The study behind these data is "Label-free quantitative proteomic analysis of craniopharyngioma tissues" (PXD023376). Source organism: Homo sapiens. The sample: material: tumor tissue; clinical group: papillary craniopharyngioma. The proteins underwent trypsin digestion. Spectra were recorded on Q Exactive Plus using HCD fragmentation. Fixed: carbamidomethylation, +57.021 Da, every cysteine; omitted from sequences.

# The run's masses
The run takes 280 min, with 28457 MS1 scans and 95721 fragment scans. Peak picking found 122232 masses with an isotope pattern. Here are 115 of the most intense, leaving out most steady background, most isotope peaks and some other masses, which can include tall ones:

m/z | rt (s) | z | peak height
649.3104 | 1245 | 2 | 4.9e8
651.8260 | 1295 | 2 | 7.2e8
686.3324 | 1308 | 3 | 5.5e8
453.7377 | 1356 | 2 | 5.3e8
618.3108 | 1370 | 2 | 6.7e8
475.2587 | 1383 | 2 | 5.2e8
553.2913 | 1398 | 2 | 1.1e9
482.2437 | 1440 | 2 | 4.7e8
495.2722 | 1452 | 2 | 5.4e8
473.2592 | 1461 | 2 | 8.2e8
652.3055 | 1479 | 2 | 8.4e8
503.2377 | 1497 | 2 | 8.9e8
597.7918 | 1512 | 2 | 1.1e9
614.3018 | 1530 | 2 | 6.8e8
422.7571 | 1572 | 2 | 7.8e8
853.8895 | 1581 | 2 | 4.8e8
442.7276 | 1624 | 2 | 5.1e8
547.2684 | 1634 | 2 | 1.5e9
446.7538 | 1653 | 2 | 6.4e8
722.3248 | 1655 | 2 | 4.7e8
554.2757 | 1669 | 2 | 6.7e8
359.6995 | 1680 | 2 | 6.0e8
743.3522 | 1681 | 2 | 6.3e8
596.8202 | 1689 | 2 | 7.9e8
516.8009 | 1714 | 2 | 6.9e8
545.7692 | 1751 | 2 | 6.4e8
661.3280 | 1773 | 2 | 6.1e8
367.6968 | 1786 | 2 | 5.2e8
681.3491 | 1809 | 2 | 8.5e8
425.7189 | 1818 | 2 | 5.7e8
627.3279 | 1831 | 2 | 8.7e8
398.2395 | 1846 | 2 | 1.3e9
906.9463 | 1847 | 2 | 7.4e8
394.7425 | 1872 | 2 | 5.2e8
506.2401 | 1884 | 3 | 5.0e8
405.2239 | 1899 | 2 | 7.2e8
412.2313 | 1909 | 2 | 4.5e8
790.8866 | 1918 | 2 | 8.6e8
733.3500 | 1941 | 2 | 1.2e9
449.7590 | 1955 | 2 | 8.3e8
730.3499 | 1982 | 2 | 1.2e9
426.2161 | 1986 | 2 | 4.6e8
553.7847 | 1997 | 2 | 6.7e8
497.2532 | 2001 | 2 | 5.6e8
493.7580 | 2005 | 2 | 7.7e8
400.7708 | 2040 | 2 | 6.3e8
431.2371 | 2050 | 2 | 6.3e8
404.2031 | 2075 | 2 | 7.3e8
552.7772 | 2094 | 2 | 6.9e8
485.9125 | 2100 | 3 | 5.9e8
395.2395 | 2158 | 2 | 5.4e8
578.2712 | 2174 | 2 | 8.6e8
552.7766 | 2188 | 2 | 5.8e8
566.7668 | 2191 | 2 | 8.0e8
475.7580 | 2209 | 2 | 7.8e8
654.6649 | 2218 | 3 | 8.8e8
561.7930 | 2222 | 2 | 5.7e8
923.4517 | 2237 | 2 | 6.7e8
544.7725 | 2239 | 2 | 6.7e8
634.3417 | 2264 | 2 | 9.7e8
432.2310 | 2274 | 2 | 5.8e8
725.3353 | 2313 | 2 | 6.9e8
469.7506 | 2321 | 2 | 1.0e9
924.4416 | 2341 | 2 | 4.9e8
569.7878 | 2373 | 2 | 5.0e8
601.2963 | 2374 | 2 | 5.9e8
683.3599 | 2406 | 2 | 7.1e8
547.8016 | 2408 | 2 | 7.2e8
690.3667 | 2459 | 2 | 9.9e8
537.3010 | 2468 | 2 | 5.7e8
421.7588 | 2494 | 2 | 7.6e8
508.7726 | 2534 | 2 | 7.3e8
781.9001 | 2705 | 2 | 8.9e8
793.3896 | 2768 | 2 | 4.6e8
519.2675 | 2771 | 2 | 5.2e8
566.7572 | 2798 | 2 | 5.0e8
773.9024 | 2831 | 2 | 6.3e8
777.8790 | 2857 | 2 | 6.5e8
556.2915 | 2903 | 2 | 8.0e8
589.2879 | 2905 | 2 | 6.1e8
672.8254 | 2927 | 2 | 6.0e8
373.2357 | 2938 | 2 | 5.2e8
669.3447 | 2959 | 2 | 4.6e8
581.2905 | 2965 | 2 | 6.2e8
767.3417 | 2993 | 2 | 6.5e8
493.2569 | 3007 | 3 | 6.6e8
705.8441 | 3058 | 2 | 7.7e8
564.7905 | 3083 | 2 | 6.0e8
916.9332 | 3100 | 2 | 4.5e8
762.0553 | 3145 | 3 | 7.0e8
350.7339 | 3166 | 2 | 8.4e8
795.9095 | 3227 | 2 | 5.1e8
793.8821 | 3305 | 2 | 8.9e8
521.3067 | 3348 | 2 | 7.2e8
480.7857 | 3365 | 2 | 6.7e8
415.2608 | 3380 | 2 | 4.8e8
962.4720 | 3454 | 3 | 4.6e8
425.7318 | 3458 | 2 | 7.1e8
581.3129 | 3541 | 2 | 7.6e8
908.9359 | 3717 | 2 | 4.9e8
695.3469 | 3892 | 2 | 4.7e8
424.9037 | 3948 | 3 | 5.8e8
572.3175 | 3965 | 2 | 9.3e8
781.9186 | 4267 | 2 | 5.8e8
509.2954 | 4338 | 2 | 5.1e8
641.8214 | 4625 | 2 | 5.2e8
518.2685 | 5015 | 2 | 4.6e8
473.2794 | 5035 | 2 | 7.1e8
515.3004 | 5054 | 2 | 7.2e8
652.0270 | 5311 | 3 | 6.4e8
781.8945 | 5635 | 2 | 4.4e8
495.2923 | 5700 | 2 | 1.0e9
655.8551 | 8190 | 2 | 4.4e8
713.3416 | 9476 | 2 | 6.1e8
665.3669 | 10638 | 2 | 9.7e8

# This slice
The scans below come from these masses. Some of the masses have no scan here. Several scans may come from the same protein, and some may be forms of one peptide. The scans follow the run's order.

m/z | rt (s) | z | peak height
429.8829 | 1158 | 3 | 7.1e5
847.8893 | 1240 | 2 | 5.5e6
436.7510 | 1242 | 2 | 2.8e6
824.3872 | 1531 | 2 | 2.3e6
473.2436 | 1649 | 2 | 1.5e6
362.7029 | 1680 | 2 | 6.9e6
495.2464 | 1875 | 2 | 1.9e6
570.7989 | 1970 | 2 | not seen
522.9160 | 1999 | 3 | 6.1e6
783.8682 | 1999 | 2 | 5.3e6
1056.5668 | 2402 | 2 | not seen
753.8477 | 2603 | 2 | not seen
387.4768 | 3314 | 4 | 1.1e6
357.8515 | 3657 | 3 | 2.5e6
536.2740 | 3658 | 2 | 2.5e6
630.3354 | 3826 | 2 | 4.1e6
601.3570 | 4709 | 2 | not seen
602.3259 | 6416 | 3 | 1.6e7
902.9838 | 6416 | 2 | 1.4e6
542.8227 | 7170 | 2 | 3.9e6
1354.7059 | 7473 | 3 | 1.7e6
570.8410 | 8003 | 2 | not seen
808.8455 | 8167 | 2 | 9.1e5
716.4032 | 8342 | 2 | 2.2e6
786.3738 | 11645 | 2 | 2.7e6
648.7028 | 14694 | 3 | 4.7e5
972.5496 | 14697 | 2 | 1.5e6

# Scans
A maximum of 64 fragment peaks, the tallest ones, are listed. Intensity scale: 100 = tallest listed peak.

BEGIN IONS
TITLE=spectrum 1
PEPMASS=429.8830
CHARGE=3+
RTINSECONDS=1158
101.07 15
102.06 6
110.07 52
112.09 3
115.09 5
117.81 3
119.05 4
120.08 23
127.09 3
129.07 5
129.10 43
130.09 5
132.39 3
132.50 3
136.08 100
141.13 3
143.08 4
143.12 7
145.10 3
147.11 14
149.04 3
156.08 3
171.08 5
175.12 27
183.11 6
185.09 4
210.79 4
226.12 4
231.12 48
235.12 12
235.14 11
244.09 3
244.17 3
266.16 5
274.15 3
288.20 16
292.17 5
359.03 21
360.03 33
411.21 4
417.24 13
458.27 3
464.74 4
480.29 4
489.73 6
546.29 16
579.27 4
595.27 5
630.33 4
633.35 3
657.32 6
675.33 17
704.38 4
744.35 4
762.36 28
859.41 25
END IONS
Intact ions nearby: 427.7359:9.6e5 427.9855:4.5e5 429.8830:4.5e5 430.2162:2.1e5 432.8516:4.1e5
First choice: YKHPSEEELR (confidence 0.99)
Explained peaks:
175.12	y1
288.20	y2
417.24	y3
546.29	y4
675.33	y5
762.36	y6
859.41	y7
292.17	b2
657.32	y5-H2O
744.35	y6-H2O
489.73	y8-H2O(2+)
274.15	b2-H2O
411.21	b3-H2O
185.09	PS internal
235.12	HP internal
266.16	KH internal
102.06	Imm-E
110.07	Imm-H
112.09	Imm-R-NH3
136.08	Imm-Y

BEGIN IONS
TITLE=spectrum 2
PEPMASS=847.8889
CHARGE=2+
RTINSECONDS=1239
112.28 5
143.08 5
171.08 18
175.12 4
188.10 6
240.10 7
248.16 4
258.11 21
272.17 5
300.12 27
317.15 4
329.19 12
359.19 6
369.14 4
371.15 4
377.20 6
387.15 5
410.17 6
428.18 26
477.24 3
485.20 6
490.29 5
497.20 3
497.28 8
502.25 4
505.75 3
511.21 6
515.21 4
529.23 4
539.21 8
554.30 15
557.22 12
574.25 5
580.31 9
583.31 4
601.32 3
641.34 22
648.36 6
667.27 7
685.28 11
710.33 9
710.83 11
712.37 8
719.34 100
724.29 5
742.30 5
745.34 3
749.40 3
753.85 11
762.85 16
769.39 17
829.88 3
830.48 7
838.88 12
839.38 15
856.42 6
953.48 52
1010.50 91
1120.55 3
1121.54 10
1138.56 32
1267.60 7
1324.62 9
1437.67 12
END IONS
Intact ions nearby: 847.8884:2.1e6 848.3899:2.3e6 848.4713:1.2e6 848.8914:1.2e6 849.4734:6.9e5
First choice: GEPGSPGENGAPGQMGPR (confidence 0.45)
Explained peaks:
175.12	y1
272.17	y2
329.19	y3
428.18	b5
410.17	b5-H2O

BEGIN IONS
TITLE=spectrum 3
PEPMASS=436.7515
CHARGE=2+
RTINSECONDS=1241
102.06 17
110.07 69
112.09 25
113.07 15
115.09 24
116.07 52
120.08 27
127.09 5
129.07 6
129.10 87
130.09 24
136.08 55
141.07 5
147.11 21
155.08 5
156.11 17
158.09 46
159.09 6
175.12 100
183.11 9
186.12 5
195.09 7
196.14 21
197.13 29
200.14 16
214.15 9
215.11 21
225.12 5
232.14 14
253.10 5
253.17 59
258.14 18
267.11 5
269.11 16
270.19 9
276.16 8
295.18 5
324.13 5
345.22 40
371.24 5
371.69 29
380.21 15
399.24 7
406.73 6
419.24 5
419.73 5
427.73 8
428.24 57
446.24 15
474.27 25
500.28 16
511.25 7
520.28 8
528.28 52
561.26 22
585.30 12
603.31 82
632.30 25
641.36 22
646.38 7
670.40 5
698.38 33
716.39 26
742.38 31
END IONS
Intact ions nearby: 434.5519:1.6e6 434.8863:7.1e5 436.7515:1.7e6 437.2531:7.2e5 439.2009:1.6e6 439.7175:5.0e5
First choice: LREELGR (confidence 0.95)
Explained peaks:
175.12	y1
232.14	y2
345.22	y3
474.27	y4
603.31	y5
380.21	y6(2+)
270.19	b2
399.24	b3
528.28	b4
641.36	b5
698.38	b6
158.09	y1-NH3
215.11	y2-NH3
585.30	y5-H2O
742.38	y6-NH3
371.69	y6-NH3(2+)
253.17	b2-NH3
511.25	b4-NH3
371.24	a3
500.28	a4
428.24	parent-NH3(2+)
102.06	Imm-E
112.09	Imm-R-NH3

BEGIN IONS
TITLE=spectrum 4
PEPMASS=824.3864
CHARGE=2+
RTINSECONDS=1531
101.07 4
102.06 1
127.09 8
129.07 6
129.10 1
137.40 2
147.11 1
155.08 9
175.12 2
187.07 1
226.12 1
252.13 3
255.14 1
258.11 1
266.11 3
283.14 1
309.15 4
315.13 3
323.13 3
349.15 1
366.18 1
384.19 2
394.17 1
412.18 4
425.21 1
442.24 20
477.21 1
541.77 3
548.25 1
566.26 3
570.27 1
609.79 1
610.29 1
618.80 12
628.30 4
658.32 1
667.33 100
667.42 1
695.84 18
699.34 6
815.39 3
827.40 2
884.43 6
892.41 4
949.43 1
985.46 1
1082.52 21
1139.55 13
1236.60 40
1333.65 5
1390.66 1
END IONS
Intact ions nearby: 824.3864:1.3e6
First choice: GAEGPPGPTGQAGEP(ox)GPR (confidence 0.70)
Explained peaks:
175.12	y1
442.24	y4
628.30	y6
699.34	y7
827.40	y8
884.43	y9
985.46	y10
1082.52	y11
541.77	y11(2+)
1139.55	y12
570.27	y12(2+)
1236.60	y13
618.80	y13(2+)
1333.65	y14
667.33	y14(2+)
1390.66	y15
695.84	y15(2+)
129.07	b2
258.11	b3
315.13	b4
412.18	b5
566.26	b7
949.43	b11
255.14	y2-NH3
425.21	y4-NH3
610.29	y6-H2O
609.79	y13-H2O(2+)
658.32	y14-H2O(2+)
394.17	b5-H2O
548.25	b7-H2O
101.07	a2
384.19	a5
815.39	parent-H2O(2+)
127.09	GP-CO internal
155.08	GP internal
187.07	EG internal
252.13	GPP internal
309.15	GPPG internal
102.06	Imm-E

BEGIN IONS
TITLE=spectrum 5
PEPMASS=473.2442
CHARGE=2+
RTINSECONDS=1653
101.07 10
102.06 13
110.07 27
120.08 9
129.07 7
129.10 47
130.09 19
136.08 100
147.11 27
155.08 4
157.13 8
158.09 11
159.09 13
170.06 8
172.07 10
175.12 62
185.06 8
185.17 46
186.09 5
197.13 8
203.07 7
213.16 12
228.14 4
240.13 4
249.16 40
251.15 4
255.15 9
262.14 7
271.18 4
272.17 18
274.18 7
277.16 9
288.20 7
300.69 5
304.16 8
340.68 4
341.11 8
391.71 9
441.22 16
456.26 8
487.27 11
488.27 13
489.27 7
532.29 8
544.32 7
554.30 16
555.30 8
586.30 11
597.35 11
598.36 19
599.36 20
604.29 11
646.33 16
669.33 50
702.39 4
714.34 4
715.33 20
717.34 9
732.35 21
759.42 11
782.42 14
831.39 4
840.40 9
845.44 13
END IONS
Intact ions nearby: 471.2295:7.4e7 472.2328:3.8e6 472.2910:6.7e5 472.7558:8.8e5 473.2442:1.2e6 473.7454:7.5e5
First choice: YLDIHER (confidence 0.99)
Explained peaks:
175.12	y1
304.16	y2
441.22	y3
554.30	y4
669.33	y5
782.42	y6
391.71	y6(2+)
277.16	b2
158.09	y1-NH3
249.16	a2
102.06	Imm-E
110.07	Imm-H
136.08	Imm-Y

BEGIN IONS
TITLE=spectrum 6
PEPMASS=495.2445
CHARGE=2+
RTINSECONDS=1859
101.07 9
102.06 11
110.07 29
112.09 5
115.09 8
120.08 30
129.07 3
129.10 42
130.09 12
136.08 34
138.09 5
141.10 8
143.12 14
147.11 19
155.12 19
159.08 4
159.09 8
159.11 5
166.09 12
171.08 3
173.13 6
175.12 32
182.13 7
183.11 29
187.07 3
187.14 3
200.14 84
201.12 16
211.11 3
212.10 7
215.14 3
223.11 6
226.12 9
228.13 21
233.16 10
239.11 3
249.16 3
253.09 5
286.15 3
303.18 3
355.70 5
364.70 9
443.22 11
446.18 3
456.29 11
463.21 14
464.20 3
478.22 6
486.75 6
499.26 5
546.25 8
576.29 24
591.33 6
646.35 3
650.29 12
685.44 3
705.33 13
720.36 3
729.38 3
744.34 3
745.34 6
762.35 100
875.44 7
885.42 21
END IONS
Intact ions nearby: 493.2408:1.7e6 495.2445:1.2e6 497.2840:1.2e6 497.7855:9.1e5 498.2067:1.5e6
First choice: NLGELCQR (confidence 0.99)
Explained peaks:
175.12	y1
303.18	y2
463.21	y3
576.29	y4
705.33	y5
762.35	y6
875.44	y7
228.13	b2
286.15	y2-NH3
446.18	y3-NH3
744.34	y6-H2O
745.34	y6-NH3
211.11	b2-NH3
200.14	a2
101.07	Imm-Q
102.06	Imm-E
112.09	Imm-R-NH3

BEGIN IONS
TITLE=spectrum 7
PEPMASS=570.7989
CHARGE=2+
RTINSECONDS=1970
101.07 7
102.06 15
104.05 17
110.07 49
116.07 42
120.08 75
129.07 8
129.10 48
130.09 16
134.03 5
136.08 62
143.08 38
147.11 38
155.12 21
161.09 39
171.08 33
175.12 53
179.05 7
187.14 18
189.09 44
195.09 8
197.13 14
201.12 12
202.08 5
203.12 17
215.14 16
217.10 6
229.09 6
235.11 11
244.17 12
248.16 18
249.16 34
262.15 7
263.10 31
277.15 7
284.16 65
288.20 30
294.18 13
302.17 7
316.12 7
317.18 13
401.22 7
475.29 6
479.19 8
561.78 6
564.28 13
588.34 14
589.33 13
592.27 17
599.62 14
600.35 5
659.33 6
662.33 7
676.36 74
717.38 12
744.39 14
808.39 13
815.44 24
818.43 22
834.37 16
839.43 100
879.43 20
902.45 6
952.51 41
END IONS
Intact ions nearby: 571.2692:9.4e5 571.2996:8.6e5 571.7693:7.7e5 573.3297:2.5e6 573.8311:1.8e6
First choice: STLYSNNITK (confidence 0.99)
Explained peaks:
147.11	y1
248.16	y2
475.29	y4
589.33	y5
676.36	y6
839.43	y7
952.51	y8
189.09	b2
302.17	b3
129.10	y1-H2O
130.09	y1-NH3
659.33	y6-NH3
171.08	b2-H2O
284.16	b3-H2O
161.09	a2
316.12	SNN internal
479.19	YSNN internal
136.08	Imm-Y

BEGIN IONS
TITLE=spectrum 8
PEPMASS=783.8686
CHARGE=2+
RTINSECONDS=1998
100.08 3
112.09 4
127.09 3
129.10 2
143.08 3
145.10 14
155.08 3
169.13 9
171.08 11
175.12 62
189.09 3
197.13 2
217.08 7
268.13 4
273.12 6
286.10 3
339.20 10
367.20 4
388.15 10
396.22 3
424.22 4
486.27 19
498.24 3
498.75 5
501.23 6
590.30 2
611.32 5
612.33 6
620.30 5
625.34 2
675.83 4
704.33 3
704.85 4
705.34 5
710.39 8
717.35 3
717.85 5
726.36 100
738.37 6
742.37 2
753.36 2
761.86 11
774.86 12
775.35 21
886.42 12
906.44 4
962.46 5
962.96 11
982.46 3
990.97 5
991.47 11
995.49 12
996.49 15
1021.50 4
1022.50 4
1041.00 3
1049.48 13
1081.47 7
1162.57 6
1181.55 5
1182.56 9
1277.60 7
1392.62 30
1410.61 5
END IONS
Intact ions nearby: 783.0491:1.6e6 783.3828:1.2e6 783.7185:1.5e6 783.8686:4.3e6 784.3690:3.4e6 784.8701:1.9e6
First choice: DTGNLYCTRPVDR (confidence 0.99)
Explained peaks:
175.12	y1
486.27	y4
590.30	y9(2+)
675.83	y11(2+)
726.36	y12(2+)
217.08	b2
388.15	b4
501.23	b5
1081.47	b9
1277.60	b11
1392.62	b12
273.12	y2-NH3
625.34	y5-NH3
886.42	y7-NH3
1049.48	y8-NH3
1162.57	y9-NH3
717.35	y12-H2O(2+)
717.85	y12-NH3(2+)
189.09	a2
774.86	parent-H2O(2+)
775.35	parent-NH3(2+)
169.13	PV-CO internal
197.13	PV internal
112.09	Imm-R-NH3

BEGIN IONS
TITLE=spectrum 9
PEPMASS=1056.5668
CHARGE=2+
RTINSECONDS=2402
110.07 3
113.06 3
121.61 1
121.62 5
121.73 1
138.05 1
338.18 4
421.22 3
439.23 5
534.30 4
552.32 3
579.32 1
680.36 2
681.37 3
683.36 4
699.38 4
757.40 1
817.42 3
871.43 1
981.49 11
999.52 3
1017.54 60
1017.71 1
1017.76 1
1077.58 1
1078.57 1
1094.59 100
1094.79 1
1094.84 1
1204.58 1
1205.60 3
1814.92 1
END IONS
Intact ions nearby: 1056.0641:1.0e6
First choice: unassigned

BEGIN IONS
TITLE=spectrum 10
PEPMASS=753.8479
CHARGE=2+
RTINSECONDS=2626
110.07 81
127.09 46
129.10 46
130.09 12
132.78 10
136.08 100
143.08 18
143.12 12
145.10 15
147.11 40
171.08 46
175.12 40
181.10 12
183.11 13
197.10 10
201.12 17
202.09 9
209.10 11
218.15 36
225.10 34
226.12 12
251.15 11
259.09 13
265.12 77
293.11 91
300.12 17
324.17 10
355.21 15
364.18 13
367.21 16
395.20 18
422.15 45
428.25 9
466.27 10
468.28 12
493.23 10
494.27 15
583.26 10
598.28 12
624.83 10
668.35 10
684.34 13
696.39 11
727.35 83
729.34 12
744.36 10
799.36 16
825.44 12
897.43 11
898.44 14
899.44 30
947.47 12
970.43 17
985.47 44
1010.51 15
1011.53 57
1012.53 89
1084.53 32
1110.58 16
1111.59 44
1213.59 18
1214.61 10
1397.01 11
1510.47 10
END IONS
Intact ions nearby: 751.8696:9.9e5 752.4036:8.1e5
First choice: YEEVCEEVLHAK at M+1 (confidence 0.99)
Explained peaks:
147.11	y1
218.15	y2
355.21	y3
468.28	y4
696.39	y6
825.44	y7
985.47	y8
1084.53	y9
1213.59	y10
293.11	b2
422.15	b3
129.10	y1-H2O
130.09	y1-NH3
201.12	y2-NH3
598.28	y10-H2O(2+)
265.12	a2
209.10	HA internal
251.15	LH internal
259.09	EE internal
110.07	Imm-H
136.08	Imm-Y

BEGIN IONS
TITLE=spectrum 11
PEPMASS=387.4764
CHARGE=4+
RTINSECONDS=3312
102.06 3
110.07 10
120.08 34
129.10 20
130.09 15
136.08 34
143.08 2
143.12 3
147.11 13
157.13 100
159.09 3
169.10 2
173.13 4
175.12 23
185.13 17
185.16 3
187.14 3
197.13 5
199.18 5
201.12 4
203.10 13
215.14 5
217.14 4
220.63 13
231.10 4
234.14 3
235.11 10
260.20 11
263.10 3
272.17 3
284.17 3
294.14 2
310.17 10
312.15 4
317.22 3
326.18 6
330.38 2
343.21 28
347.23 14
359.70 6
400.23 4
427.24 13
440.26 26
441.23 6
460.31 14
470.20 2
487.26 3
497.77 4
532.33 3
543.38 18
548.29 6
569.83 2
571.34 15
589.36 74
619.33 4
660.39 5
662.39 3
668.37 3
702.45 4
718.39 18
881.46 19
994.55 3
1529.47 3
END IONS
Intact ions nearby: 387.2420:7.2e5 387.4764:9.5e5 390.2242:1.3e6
First choice: LHRPDVYLLPPAR (confidence 0.99)
Explained peaks:
175.12	y1
343.21	y3
440.26	y4
220.63	y4(2+)
619.33	b5
310.17	b5(2+)
718.39	b6
359.70	b6(2+)
881.46	b7
441.23	b7(2+)
994.55	b8
497.77	b8(2+)
326.18	y3-NH3
312.15	PDV internal
110.07	Imm-H
136.08	Imm-Y

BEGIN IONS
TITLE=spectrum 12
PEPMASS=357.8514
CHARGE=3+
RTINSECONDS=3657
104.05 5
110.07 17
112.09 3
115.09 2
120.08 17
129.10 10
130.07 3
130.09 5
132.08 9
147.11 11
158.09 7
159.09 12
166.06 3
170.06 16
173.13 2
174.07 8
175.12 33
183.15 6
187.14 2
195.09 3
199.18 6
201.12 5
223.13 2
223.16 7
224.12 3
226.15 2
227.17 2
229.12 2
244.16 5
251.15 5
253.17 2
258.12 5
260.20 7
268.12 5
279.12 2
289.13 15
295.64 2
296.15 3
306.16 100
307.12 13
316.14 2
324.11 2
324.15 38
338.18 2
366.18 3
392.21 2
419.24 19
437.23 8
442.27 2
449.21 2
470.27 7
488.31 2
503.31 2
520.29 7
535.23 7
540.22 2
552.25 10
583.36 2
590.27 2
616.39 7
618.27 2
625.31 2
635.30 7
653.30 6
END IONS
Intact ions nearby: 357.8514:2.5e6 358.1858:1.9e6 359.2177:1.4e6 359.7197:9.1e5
First choice: WHIDTIMR (confidence 0.99)
Explained peaks:
175.12	y1
306.16	y2
419.24	y3
520.29	y4
324.15	b2
437.23	b3
552.25	b4
653.30	b5
449.21	b7(2+)
158.09	y1-NH3
289.13	y2-NH3
296.15	a2
625.31	a5
201.12	ID-CO internal
223.16	HI-CO internal
229.12	ID internal
251.15	HI internal
366.18	HID internal
104.05	Imm-M
110.07	Imm-H
112.09	Imm-R-NH3
159.09	Imm-W

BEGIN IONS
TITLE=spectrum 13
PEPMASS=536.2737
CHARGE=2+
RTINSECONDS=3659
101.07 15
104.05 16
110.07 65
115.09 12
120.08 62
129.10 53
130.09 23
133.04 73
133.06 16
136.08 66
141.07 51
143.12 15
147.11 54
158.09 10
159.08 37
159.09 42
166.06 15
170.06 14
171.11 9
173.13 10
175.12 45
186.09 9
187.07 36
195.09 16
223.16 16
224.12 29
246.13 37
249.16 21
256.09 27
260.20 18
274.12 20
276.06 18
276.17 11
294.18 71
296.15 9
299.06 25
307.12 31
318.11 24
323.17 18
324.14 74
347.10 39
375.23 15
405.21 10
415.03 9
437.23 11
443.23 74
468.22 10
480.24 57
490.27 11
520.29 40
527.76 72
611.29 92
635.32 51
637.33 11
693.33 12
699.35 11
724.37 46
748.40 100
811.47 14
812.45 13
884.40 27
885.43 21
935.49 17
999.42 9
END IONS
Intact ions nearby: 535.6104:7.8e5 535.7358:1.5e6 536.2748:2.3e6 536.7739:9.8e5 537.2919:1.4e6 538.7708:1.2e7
The same neutral mass as scan 12, at another charge and at about the same time. Recurring here: scan 12's b2, b3, y1 and y4.
First choice: WHIDTIMR (confidence 0.95)
Explained peaks:
175.12	y1
520.29	y4
635.32	y5
748.40	y6
443.23	y7(2+)
324.14	b2
437.23	b3
158.09	y1-NH3
296.15	a2
527.76	parent-NH3(2+)
104.05	Imm-M
110.07	Imm-H
159.09	Imm-W
Probably mixed in: ADCLMGEFK, charge 2, m/z 535.74; its peaks: y1 147.11, b2 187.07, y2 294.18, b3 347.10, y4 480.24, y5 611.29, y6 724.37, y7 884.40, y8 999.42

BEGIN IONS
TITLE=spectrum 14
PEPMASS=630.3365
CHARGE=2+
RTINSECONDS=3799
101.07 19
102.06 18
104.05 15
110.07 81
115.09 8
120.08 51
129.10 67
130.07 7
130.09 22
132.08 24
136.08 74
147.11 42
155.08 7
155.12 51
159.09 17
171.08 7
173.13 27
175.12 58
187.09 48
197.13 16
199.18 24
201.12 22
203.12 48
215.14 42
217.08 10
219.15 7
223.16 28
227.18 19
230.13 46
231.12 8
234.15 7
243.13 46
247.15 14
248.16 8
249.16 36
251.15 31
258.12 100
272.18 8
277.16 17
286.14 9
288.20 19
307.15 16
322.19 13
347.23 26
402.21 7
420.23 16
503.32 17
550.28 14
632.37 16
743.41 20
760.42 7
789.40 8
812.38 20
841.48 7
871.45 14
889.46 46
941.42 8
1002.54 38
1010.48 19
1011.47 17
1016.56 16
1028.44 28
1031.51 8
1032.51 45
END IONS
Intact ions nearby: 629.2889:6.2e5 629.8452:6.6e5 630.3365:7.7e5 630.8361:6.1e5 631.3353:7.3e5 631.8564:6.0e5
First choice: AWIEQEGVTVK (confidence 0.99)
Explained peaks:
147.11	y1
347.23	y3
503.32	y5
632.37	y6
760.42	y7
889.46	y8
1002.54	y9
258.12	b2
129.10	y1-H2O
130.09	y1-NH3
743.41	y7-NH3
871.45	y8-H2O
230.13	a2
286.14	EGV internal
101.07	Imm-Q
102.06	Imm-E
159.09	Imm-W

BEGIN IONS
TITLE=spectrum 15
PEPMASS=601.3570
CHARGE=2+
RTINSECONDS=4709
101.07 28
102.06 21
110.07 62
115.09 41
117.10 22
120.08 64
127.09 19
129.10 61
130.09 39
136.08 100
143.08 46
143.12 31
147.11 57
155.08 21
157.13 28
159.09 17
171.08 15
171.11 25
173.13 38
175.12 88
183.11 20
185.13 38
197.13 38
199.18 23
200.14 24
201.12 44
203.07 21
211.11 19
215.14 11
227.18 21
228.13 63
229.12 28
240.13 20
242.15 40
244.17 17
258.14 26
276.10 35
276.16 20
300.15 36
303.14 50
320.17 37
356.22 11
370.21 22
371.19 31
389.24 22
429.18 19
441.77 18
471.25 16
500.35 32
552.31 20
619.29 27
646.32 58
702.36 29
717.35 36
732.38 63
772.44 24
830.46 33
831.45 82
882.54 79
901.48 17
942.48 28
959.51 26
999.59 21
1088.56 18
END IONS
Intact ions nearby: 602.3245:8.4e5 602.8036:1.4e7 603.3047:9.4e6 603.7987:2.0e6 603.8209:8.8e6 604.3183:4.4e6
First choice: YRPGLDLVLR (confidence 0.90)
Explained peaks:
175.12	y1
500.35	y4
882.54	y8
441.77	y8(2+)
320.17	b2
702.36	b6
303.14	b2-NH3
136.08	Imm-Y

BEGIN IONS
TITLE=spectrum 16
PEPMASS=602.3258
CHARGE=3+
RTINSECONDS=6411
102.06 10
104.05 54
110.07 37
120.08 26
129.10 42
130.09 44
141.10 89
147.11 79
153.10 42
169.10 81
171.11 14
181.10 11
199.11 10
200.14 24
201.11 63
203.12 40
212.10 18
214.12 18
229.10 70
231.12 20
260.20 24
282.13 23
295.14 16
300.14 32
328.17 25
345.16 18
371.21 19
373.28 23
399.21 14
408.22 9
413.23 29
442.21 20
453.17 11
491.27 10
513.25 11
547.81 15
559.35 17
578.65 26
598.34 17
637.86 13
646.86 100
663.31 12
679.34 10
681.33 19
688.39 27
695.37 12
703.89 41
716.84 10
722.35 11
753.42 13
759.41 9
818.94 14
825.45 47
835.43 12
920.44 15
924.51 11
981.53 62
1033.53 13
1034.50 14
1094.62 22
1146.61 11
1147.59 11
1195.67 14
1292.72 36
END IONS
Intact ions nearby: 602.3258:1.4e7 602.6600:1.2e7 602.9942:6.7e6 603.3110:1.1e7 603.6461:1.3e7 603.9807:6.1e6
First choice: APMVNPTLGVHEADLLK (confidence 0.99)
Explained peaks:
147.11	y1
260.20	y2
373.28	y3
559.35	y5
688.39	y6
825.45	y7
413.23	y7(2+)
924.51	y8
981.53	y9
491.27	y9(2+)
1094.62	y10
547.81	y10(2+)
1195.67	y11
598.34	y11(2+)
1292.72	y12
646.86	y12(2+)
703.89	y13(2+)
753.42	y14(2+)
818.94	y15(2+)
578.65	y16(3+)
169.10	b2
300.14	b3
399.21	b4
513.25	b5
716.84	b14(2+)
129.10	y1-H2O
130.09	y1-NH3
637.86	y12-H2O(2+)
695.37	y13-NH3(2+)
282.13	b3-H2O
141.10	a2
371.21	a4
171.11	LG internal
181.10	PT-H2O internal
199.11	PT internal
201.11	PM-CO internal
203.12	MV-CO internal
212.10	NP internal
214.12	VN internal
229.10	PM internal
231.12	MV internal
328.17	PMV internal
345.16	MVN internal
442.21	PMVN internal
453.17	HEAD internal
102.06	Imm-E
104.05	Imm-M
110.07	Imm-H

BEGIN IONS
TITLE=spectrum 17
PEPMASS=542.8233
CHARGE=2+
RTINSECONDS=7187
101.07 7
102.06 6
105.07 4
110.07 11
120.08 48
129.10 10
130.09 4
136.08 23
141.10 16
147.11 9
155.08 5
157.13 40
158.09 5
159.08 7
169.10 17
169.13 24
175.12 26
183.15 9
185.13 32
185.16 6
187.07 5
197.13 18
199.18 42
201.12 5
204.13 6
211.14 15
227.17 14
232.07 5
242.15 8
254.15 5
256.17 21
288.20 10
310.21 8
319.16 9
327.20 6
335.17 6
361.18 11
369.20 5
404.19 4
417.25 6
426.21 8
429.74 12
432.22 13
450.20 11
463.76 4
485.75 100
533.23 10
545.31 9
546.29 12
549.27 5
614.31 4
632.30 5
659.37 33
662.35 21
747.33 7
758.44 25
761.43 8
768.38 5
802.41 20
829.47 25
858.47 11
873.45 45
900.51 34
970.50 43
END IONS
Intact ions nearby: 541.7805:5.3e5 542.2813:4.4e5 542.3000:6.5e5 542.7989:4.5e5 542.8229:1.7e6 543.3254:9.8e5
First choice: ALAAVLEELR (confidence 0.99)
Explained peaks:
175.12	y1
288.20	y2
417.25	y3
546.29	y4
659.37	y5
758.44	y6
829.47	y7
900.51	y8
185.13	b2
256.17	b3
327.20	b4
158.09	y1-NH3
157.13	a2
242.15	AAV internal
102.06	Imm-E

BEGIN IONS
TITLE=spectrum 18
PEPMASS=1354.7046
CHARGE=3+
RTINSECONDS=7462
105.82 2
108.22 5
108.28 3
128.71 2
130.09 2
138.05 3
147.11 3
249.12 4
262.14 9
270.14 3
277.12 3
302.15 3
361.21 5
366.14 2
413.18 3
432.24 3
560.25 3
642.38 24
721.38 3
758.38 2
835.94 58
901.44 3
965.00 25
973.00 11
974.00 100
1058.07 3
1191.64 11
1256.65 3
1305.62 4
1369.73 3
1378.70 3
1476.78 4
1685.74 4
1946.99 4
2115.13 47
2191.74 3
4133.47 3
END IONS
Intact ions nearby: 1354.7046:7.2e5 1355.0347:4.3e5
First choice: unassigned

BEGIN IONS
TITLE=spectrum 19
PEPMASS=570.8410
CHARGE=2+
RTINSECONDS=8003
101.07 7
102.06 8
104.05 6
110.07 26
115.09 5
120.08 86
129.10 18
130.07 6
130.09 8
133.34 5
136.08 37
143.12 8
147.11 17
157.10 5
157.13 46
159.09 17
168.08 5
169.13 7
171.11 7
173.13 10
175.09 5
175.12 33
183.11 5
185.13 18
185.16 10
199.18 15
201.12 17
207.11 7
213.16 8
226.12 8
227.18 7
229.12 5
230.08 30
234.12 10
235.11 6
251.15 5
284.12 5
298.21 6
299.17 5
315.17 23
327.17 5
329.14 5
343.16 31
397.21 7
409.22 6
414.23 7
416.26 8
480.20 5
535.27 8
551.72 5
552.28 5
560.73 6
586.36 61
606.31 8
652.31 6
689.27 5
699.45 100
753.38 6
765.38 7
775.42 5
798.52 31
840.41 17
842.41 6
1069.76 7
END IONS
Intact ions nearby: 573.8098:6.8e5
First choice: GGDLVLGLGALR (confidence 0.99)
Explained peaks:
175.12	y1
416.26	y4
586.36	y6
699.45	y7
798.52	y8
230.08	b3
343.16	b4
315.17	a4
299.17	GLGA internal

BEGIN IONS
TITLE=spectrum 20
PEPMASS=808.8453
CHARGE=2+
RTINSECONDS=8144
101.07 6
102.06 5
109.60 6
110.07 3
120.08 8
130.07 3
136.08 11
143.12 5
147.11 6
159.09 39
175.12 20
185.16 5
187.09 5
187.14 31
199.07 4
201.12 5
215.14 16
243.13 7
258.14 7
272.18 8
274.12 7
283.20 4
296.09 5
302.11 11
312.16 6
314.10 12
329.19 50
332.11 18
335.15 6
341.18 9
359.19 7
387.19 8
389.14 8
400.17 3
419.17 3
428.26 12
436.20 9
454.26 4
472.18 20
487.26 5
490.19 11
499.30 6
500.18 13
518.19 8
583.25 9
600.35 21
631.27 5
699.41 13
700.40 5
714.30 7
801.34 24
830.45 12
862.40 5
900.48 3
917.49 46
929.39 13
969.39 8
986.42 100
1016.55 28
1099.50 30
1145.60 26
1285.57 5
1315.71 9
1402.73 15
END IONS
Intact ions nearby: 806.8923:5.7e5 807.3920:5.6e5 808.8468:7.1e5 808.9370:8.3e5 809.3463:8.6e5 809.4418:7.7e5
First choice: ESDWLGQSMFTCR (confidence 0.99)
Explained peaks:
175.12	y1
335.15	y2
436.20	y3
714.30	y5
801.34	y6
929.39	y7
986.42	y8
1099.50	y9
1285.57	y10
332.11	b3
518.19	b4
631.27	b5
419.17	y3-NH3
969.39	y8-NH3
199.07	b2-H2O
314.10	b3-H2O
500.18	b4-H2O
102.06	a1
490.19	a4
274.12	DW-CO internal
302.11	DW internal
389.14	SDW internal
101.07	Imm-Q
120.08	Imm-F
159.09	Imm-W
Probably mixed in: TLSGLEVSMVTAVPGR, charge 2, m/z 808.94; its peaks: b2 215.14, y3 329.19, b4 359.19, y4 428.26, y5 499.30, y6 600.35, y7 699.41, y8 830.45, y9 917.49, y10 1016.55, y11 1145.60, y14 1402.73

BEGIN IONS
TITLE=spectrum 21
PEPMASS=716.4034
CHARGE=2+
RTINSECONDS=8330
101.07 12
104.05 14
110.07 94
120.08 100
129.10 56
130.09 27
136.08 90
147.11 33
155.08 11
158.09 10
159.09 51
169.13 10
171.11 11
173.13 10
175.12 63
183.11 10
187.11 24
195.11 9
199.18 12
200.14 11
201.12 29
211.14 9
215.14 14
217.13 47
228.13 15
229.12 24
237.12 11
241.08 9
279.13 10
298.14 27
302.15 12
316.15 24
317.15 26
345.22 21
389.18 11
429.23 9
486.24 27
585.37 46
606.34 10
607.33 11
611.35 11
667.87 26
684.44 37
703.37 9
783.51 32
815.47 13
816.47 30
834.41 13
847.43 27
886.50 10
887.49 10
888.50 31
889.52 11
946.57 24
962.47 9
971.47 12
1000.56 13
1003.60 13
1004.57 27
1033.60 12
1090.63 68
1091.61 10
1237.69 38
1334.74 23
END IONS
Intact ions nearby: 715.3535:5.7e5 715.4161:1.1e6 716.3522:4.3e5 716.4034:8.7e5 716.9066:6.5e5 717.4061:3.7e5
First choice: PPFGSYVVPITVR (confidence 0.99)
Explained peaks:
175.12	y1
585.37	y5
684.44	y6
783.51	y7
946.57	y8
1033.60	y9
1090.63	y10
1237.69	y11
1334.74	y12
667.87	y12(2+)
195.11	b2
486.24	b5
847.43	b8
158.09	y1-NH3
173.13	TV-CO internal
183.11	TV-H2O internal
201.12	TV internal
215.14	IT internal
302.15	PFG internal
389.18	PFGS internal
120.08	Imm-F
136.08	Imm-Y

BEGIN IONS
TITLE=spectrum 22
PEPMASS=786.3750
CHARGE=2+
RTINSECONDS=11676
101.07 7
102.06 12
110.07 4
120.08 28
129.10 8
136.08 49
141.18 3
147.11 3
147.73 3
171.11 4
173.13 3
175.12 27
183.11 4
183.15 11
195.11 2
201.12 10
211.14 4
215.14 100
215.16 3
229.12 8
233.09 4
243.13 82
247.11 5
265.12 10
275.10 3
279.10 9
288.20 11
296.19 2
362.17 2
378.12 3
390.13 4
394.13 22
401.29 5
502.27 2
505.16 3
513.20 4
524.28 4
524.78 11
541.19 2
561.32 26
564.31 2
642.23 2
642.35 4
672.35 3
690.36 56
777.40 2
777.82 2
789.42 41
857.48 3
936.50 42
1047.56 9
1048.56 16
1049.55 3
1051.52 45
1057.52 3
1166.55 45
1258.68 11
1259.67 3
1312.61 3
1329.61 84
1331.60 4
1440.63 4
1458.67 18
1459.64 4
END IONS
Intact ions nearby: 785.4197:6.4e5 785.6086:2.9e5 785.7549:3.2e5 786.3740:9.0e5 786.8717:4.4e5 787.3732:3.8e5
First choice: IEYDDFVECLLR (confidence 0.99)
Explained peaks:
175.12	y1
288.20	y2
401.29	y3
561.32	y4
690.36	y5
789.42	y6
936.50	y7
1051.52	y8
1166.55	y9
1329.61	y10
1458.67	y11
243.13	b2
672.35	y5-H2O
1440.63	y11-H2O
215.14	a2
201.12	VE-CO internal
229.12	VE internal
279.10	YD internal
362.17	DFV internal
394.13	YDD internal
541.19	YDDF internal
102.06	Imm-E
120.08	Imm-F
136.08	Imm-Y

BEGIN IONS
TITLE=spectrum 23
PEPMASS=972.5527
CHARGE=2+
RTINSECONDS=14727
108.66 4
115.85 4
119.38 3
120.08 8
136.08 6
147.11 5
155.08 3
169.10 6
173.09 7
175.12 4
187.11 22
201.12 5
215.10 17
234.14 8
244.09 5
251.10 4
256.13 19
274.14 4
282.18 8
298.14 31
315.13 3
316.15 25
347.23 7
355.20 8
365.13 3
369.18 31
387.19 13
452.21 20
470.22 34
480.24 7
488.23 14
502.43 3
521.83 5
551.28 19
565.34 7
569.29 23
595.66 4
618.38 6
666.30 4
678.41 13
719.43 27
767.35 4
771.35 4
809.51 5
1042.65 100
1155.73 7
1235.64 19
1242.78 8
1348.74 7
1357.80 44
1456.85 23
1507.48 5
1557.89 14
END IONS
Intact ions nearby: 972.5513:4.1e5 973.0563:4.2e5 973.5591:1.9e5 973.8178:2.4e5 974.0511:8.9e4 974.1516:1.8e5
First choice: DVTATVDSLPLITASILSK (confidence 0.99)
Explained peaks:
147.11	y1
234.14	y2
347.23	y3
618.38	y6
719.43	y7
1042.65	y10
521.83	y10(2+)
1155.73	y11
1242.78	y12
1357.80	y13
1456.85	y14
1557.89	y15
215.10	b2
316.15	b3
387.19	b4
488.23	b5
298.14	b3-H2O
369.18	b4-H2O
470.22	b5-H2O
569.29	b6-H2O
771.35	b8-H2O
187.11	a2
155.08	TA-H2O internal
173.09	TA internal
201.12	VT internal
256.13	TAT-H2O internal
274.14	TAT internal

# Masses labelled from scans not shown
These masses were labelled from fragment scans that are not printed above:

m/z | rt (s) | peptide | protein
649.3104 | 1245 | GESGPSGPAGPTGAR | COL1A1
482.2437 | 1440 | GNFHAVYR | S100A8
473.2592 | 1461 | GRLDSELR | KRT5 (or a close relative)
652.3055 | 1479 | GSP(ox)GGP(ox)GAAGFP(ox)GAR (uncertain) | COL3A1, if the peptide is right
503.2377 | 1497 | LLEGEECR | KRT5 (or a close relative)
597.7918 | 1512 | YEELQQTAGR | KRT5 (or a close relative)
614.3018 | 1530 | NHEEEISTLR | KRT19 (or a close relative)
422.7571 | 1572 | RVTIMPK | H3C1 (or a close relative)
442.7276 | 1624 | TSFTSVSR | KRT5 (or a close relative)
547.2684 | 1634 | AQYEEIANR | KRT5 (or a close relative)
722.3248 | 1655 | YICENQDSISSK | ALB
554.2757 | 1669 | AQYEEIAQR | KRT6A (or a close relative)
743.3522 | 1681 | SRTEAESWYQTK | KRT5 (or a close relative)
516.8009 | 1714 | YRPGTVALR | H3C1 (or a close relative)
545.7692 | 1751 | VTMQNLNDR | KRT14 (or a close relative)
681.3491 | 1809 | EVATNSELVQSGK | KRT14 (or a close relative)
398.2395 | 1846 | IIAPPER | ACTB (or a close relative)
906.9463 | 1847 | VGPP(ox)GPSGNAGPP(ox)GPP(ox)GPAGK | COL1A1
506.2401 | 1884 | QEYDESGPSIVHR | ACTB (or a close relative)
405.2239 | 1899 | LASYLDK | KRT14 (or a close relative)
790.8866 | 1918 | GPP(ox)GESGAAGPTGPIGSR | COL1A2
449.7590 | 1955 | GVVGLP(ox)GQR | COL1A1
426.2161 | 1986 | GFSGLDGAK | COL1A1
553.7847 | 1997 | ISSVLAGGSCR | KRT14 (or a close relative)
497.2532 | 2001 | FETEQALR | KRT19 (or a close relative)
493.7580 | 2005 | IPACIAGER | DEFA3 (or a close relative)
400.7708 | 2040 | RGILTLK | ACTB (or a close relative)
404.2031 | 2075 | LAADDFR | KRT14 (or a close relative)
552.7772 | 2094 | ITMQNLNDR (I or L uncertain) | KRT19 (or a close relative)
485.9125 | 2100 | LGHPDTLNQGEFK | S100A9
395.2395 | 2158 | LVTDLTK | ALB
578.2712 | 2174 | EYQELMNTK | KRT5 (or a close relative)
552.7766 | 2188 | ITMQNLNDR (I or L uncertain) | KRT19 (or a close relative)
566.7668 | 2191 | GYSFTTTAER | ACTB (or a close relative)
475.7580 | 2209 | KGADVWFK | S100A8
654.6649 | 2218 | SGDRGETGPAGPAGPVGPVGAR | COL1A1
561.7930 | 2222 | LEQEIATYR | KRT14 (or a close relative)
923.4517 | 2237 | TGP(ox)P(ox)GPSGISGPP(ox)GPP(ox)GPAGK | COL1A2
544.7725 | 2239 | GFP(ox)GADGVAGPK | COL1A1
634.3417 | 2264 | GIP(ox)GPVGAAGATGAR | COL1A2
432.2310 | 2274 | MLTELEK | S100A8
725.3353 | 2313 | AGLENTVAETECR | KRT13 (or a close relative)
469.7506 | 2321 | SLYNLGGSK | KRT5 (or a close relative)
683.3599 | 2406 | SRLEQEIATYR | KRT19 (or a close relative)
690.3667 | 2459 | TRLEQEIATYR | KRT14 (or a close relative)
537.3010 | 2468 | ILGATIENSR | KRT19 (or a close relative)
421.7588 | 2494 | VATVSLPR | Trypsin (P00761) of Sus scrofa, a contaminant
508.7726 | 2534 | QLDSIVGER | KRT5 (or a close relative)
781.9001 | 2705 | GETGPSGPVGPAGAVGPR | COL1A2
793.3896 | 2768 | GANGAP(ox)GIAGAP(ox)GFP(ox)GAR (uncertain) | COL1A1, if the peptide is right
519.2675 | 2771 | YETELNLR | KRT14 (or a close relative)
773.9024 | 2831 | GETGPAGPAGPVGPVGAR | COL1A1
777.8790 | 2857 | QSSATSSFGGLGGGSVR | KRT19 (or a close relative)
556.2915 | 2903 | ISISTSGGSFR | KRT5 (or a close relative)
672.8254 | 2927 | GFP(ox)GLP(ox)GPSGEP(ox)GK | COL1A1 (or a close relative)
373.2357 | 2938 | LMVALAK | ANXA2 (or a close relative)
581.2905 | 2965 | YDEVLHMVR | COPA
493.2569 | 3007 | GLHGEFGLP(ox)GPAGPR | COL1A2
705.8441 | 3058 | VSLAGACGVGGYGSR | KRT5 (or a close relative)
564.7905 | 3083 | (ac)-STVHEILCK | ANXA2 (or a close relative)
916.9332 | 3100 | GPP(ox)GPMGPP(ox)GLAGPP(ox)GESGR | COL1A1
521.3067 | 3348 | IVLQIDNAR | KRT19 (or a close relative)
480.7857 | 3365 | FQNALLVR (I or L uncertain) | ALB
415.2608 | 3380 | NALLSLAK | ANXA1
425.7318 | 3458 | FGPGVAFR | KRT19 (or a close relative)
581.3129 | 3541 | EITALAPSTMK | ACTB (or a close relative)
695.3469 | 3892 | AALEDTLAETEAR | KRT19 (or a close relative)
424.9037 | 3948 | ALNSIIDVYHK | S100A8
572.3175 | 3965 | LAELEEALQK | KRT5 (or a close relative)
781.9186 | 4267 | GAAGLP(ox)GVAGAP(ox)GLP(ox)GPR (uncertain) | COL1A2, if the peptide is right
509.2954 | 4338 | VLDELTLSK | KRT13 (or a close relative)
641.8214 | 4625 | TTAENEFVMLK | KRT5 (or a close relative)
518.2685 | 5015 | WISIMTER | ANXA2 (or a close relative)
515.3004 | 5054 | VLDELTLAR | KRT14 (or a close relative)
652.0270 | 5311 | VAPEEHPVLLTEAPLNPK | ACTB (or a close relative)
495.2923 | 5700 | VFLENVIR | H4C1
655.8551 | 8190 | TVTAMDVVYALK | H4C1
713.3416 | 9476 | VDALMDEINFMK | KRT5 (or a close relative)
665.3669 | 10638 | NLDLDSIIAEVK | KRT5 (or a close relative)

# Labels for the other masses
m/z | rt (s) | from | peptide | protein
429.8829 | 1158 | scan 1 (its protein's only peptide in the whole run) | YKHPSEEELR | TMEM161A (rests on one peptide)
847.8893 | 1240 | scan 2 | GEPGSPGENGAPGQMGPR (only a guess) | COL1A1, if the peptide is right
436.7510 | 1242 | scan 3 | LREELGR | PTX3 (or a close relative)
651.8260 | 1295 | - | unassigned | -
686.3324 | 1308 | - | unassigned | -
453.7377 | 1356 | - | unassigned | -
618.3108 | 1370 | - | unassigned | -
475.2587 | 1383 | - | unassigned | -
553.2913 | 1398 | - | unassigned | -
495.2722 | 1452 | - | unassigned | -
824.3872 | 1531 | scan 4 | GAEGPPGPTGQAGEP(ox)GPR (uncertain) | COL5A3, if the peptide is right
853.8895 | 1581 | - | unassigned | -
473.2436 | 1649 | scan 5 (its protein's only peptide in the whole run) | YLDIHER | TIMM10 (rests on one peptide)
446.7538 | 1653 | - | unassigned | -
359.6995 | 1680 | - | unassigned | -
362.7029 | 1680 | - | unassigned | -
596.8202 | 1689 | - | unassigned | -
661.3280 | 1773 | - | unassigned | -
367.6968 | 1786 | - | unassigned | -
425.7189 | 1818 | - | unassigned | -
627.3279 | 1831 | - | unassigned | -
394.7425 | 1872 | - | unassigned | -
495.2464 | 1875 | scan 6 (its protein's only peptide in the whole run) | NLGELCQR | RABAC1 (or a close relative) (rests on one peptide)
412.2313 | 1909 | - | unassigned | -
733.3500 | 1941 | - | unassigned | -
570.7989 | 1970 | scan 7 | STLYSNNITK | NNT
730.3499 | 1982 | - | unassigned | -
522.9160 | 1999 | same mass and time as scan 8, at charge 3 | DTGNLYCTRPVDR | DSC2
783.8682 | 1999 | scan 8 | DTGNLYCTRPVDR | DSC2
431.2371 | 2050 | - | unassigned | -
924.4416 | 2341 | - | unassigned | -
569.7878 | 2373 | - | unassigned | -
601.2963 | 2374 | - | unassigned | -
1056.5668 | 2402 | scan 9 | unassigned | -
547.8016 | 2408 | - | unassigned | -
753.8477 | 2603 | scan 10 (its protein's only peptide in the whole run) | YEEVCEEVLHAK at M+1 | UACA (rests on one peptide)
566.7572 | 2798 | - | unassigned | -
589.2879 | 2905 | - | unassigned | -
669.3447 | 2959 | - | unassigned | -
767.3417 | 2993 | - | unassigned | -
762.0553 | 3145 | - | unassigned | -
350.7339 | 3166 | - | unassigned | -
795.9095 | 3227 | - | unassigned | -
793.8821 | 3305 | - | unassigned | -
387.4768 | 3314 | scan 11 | LHRPDVYLLPPAR | IGHM (or a close relative)
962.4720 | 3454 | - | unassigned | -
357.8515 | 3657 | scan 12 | WHIDTIMR | AP1G1
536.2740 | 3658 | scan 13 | WHIDTIMR | AP1G1
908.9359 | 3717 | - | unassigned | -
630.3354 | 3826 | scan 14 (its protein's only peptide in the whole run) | AWIEQEGVTVK | ANXA8L1 (rests on one peptide)
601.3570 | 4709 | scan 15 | YRPGLDLVLR | ABCC3
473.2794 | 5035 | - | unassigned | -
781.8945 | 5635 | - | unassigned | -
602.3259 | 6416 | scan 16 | APMVNPTLGVHEADLLK | NNT
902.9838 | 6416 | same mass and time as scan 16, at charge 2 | APMVNPTLGVHEADLLK | NNT
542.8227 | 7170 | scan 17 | ALAAVLEELR | PTX3
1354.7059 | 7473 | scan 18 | unassigned | -
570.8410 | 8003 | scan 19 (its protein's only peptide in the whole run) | GGDLVLGLGALR | KCNN4 (rests on one peptide)
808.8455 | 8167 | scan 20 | ESDWLGQSMFTCR | IGHM
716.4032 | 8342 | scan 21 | PPFGSYVVPITVR | DSC2
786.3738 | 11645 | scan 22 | IEYDDFVECLLR | NDUFS5
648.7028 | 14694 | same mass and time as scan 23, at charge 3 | DVTATVDSLPLITASILSK | TYMP
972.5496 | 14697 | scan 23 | DVTATVDSLPLITASILSK | TYMP

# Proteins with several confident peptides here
- Scans 3 and 17: 2 peptides of Pentraxin-related protein PTX3 (PTX3, P26022). These scans cover residues 88-94 and 148-157 of its 381 residues. 1 of the peptides could also come from a close relative.
- Scans 7 and 16: 2 peptides of NAD(P) transhydrogenase, mitochondrial (NNT, Q13423). These scans cover residues 130-146 and 385-394 of its 1086 residues.
- Scans 8 and 21: 2 peptides of Desmocollin-2 (DSC2, Q02487). These scans cover residues 191-203 and 641-653 of its 901 residues.
- Scans 11 and 20: 2 peptides of Immunoglobulin heavy constant mu (IGHM, P01871). These scans cover residues 186-198 and 326-338 of its 474 residues. 1 of the peptides could also come from a close relative.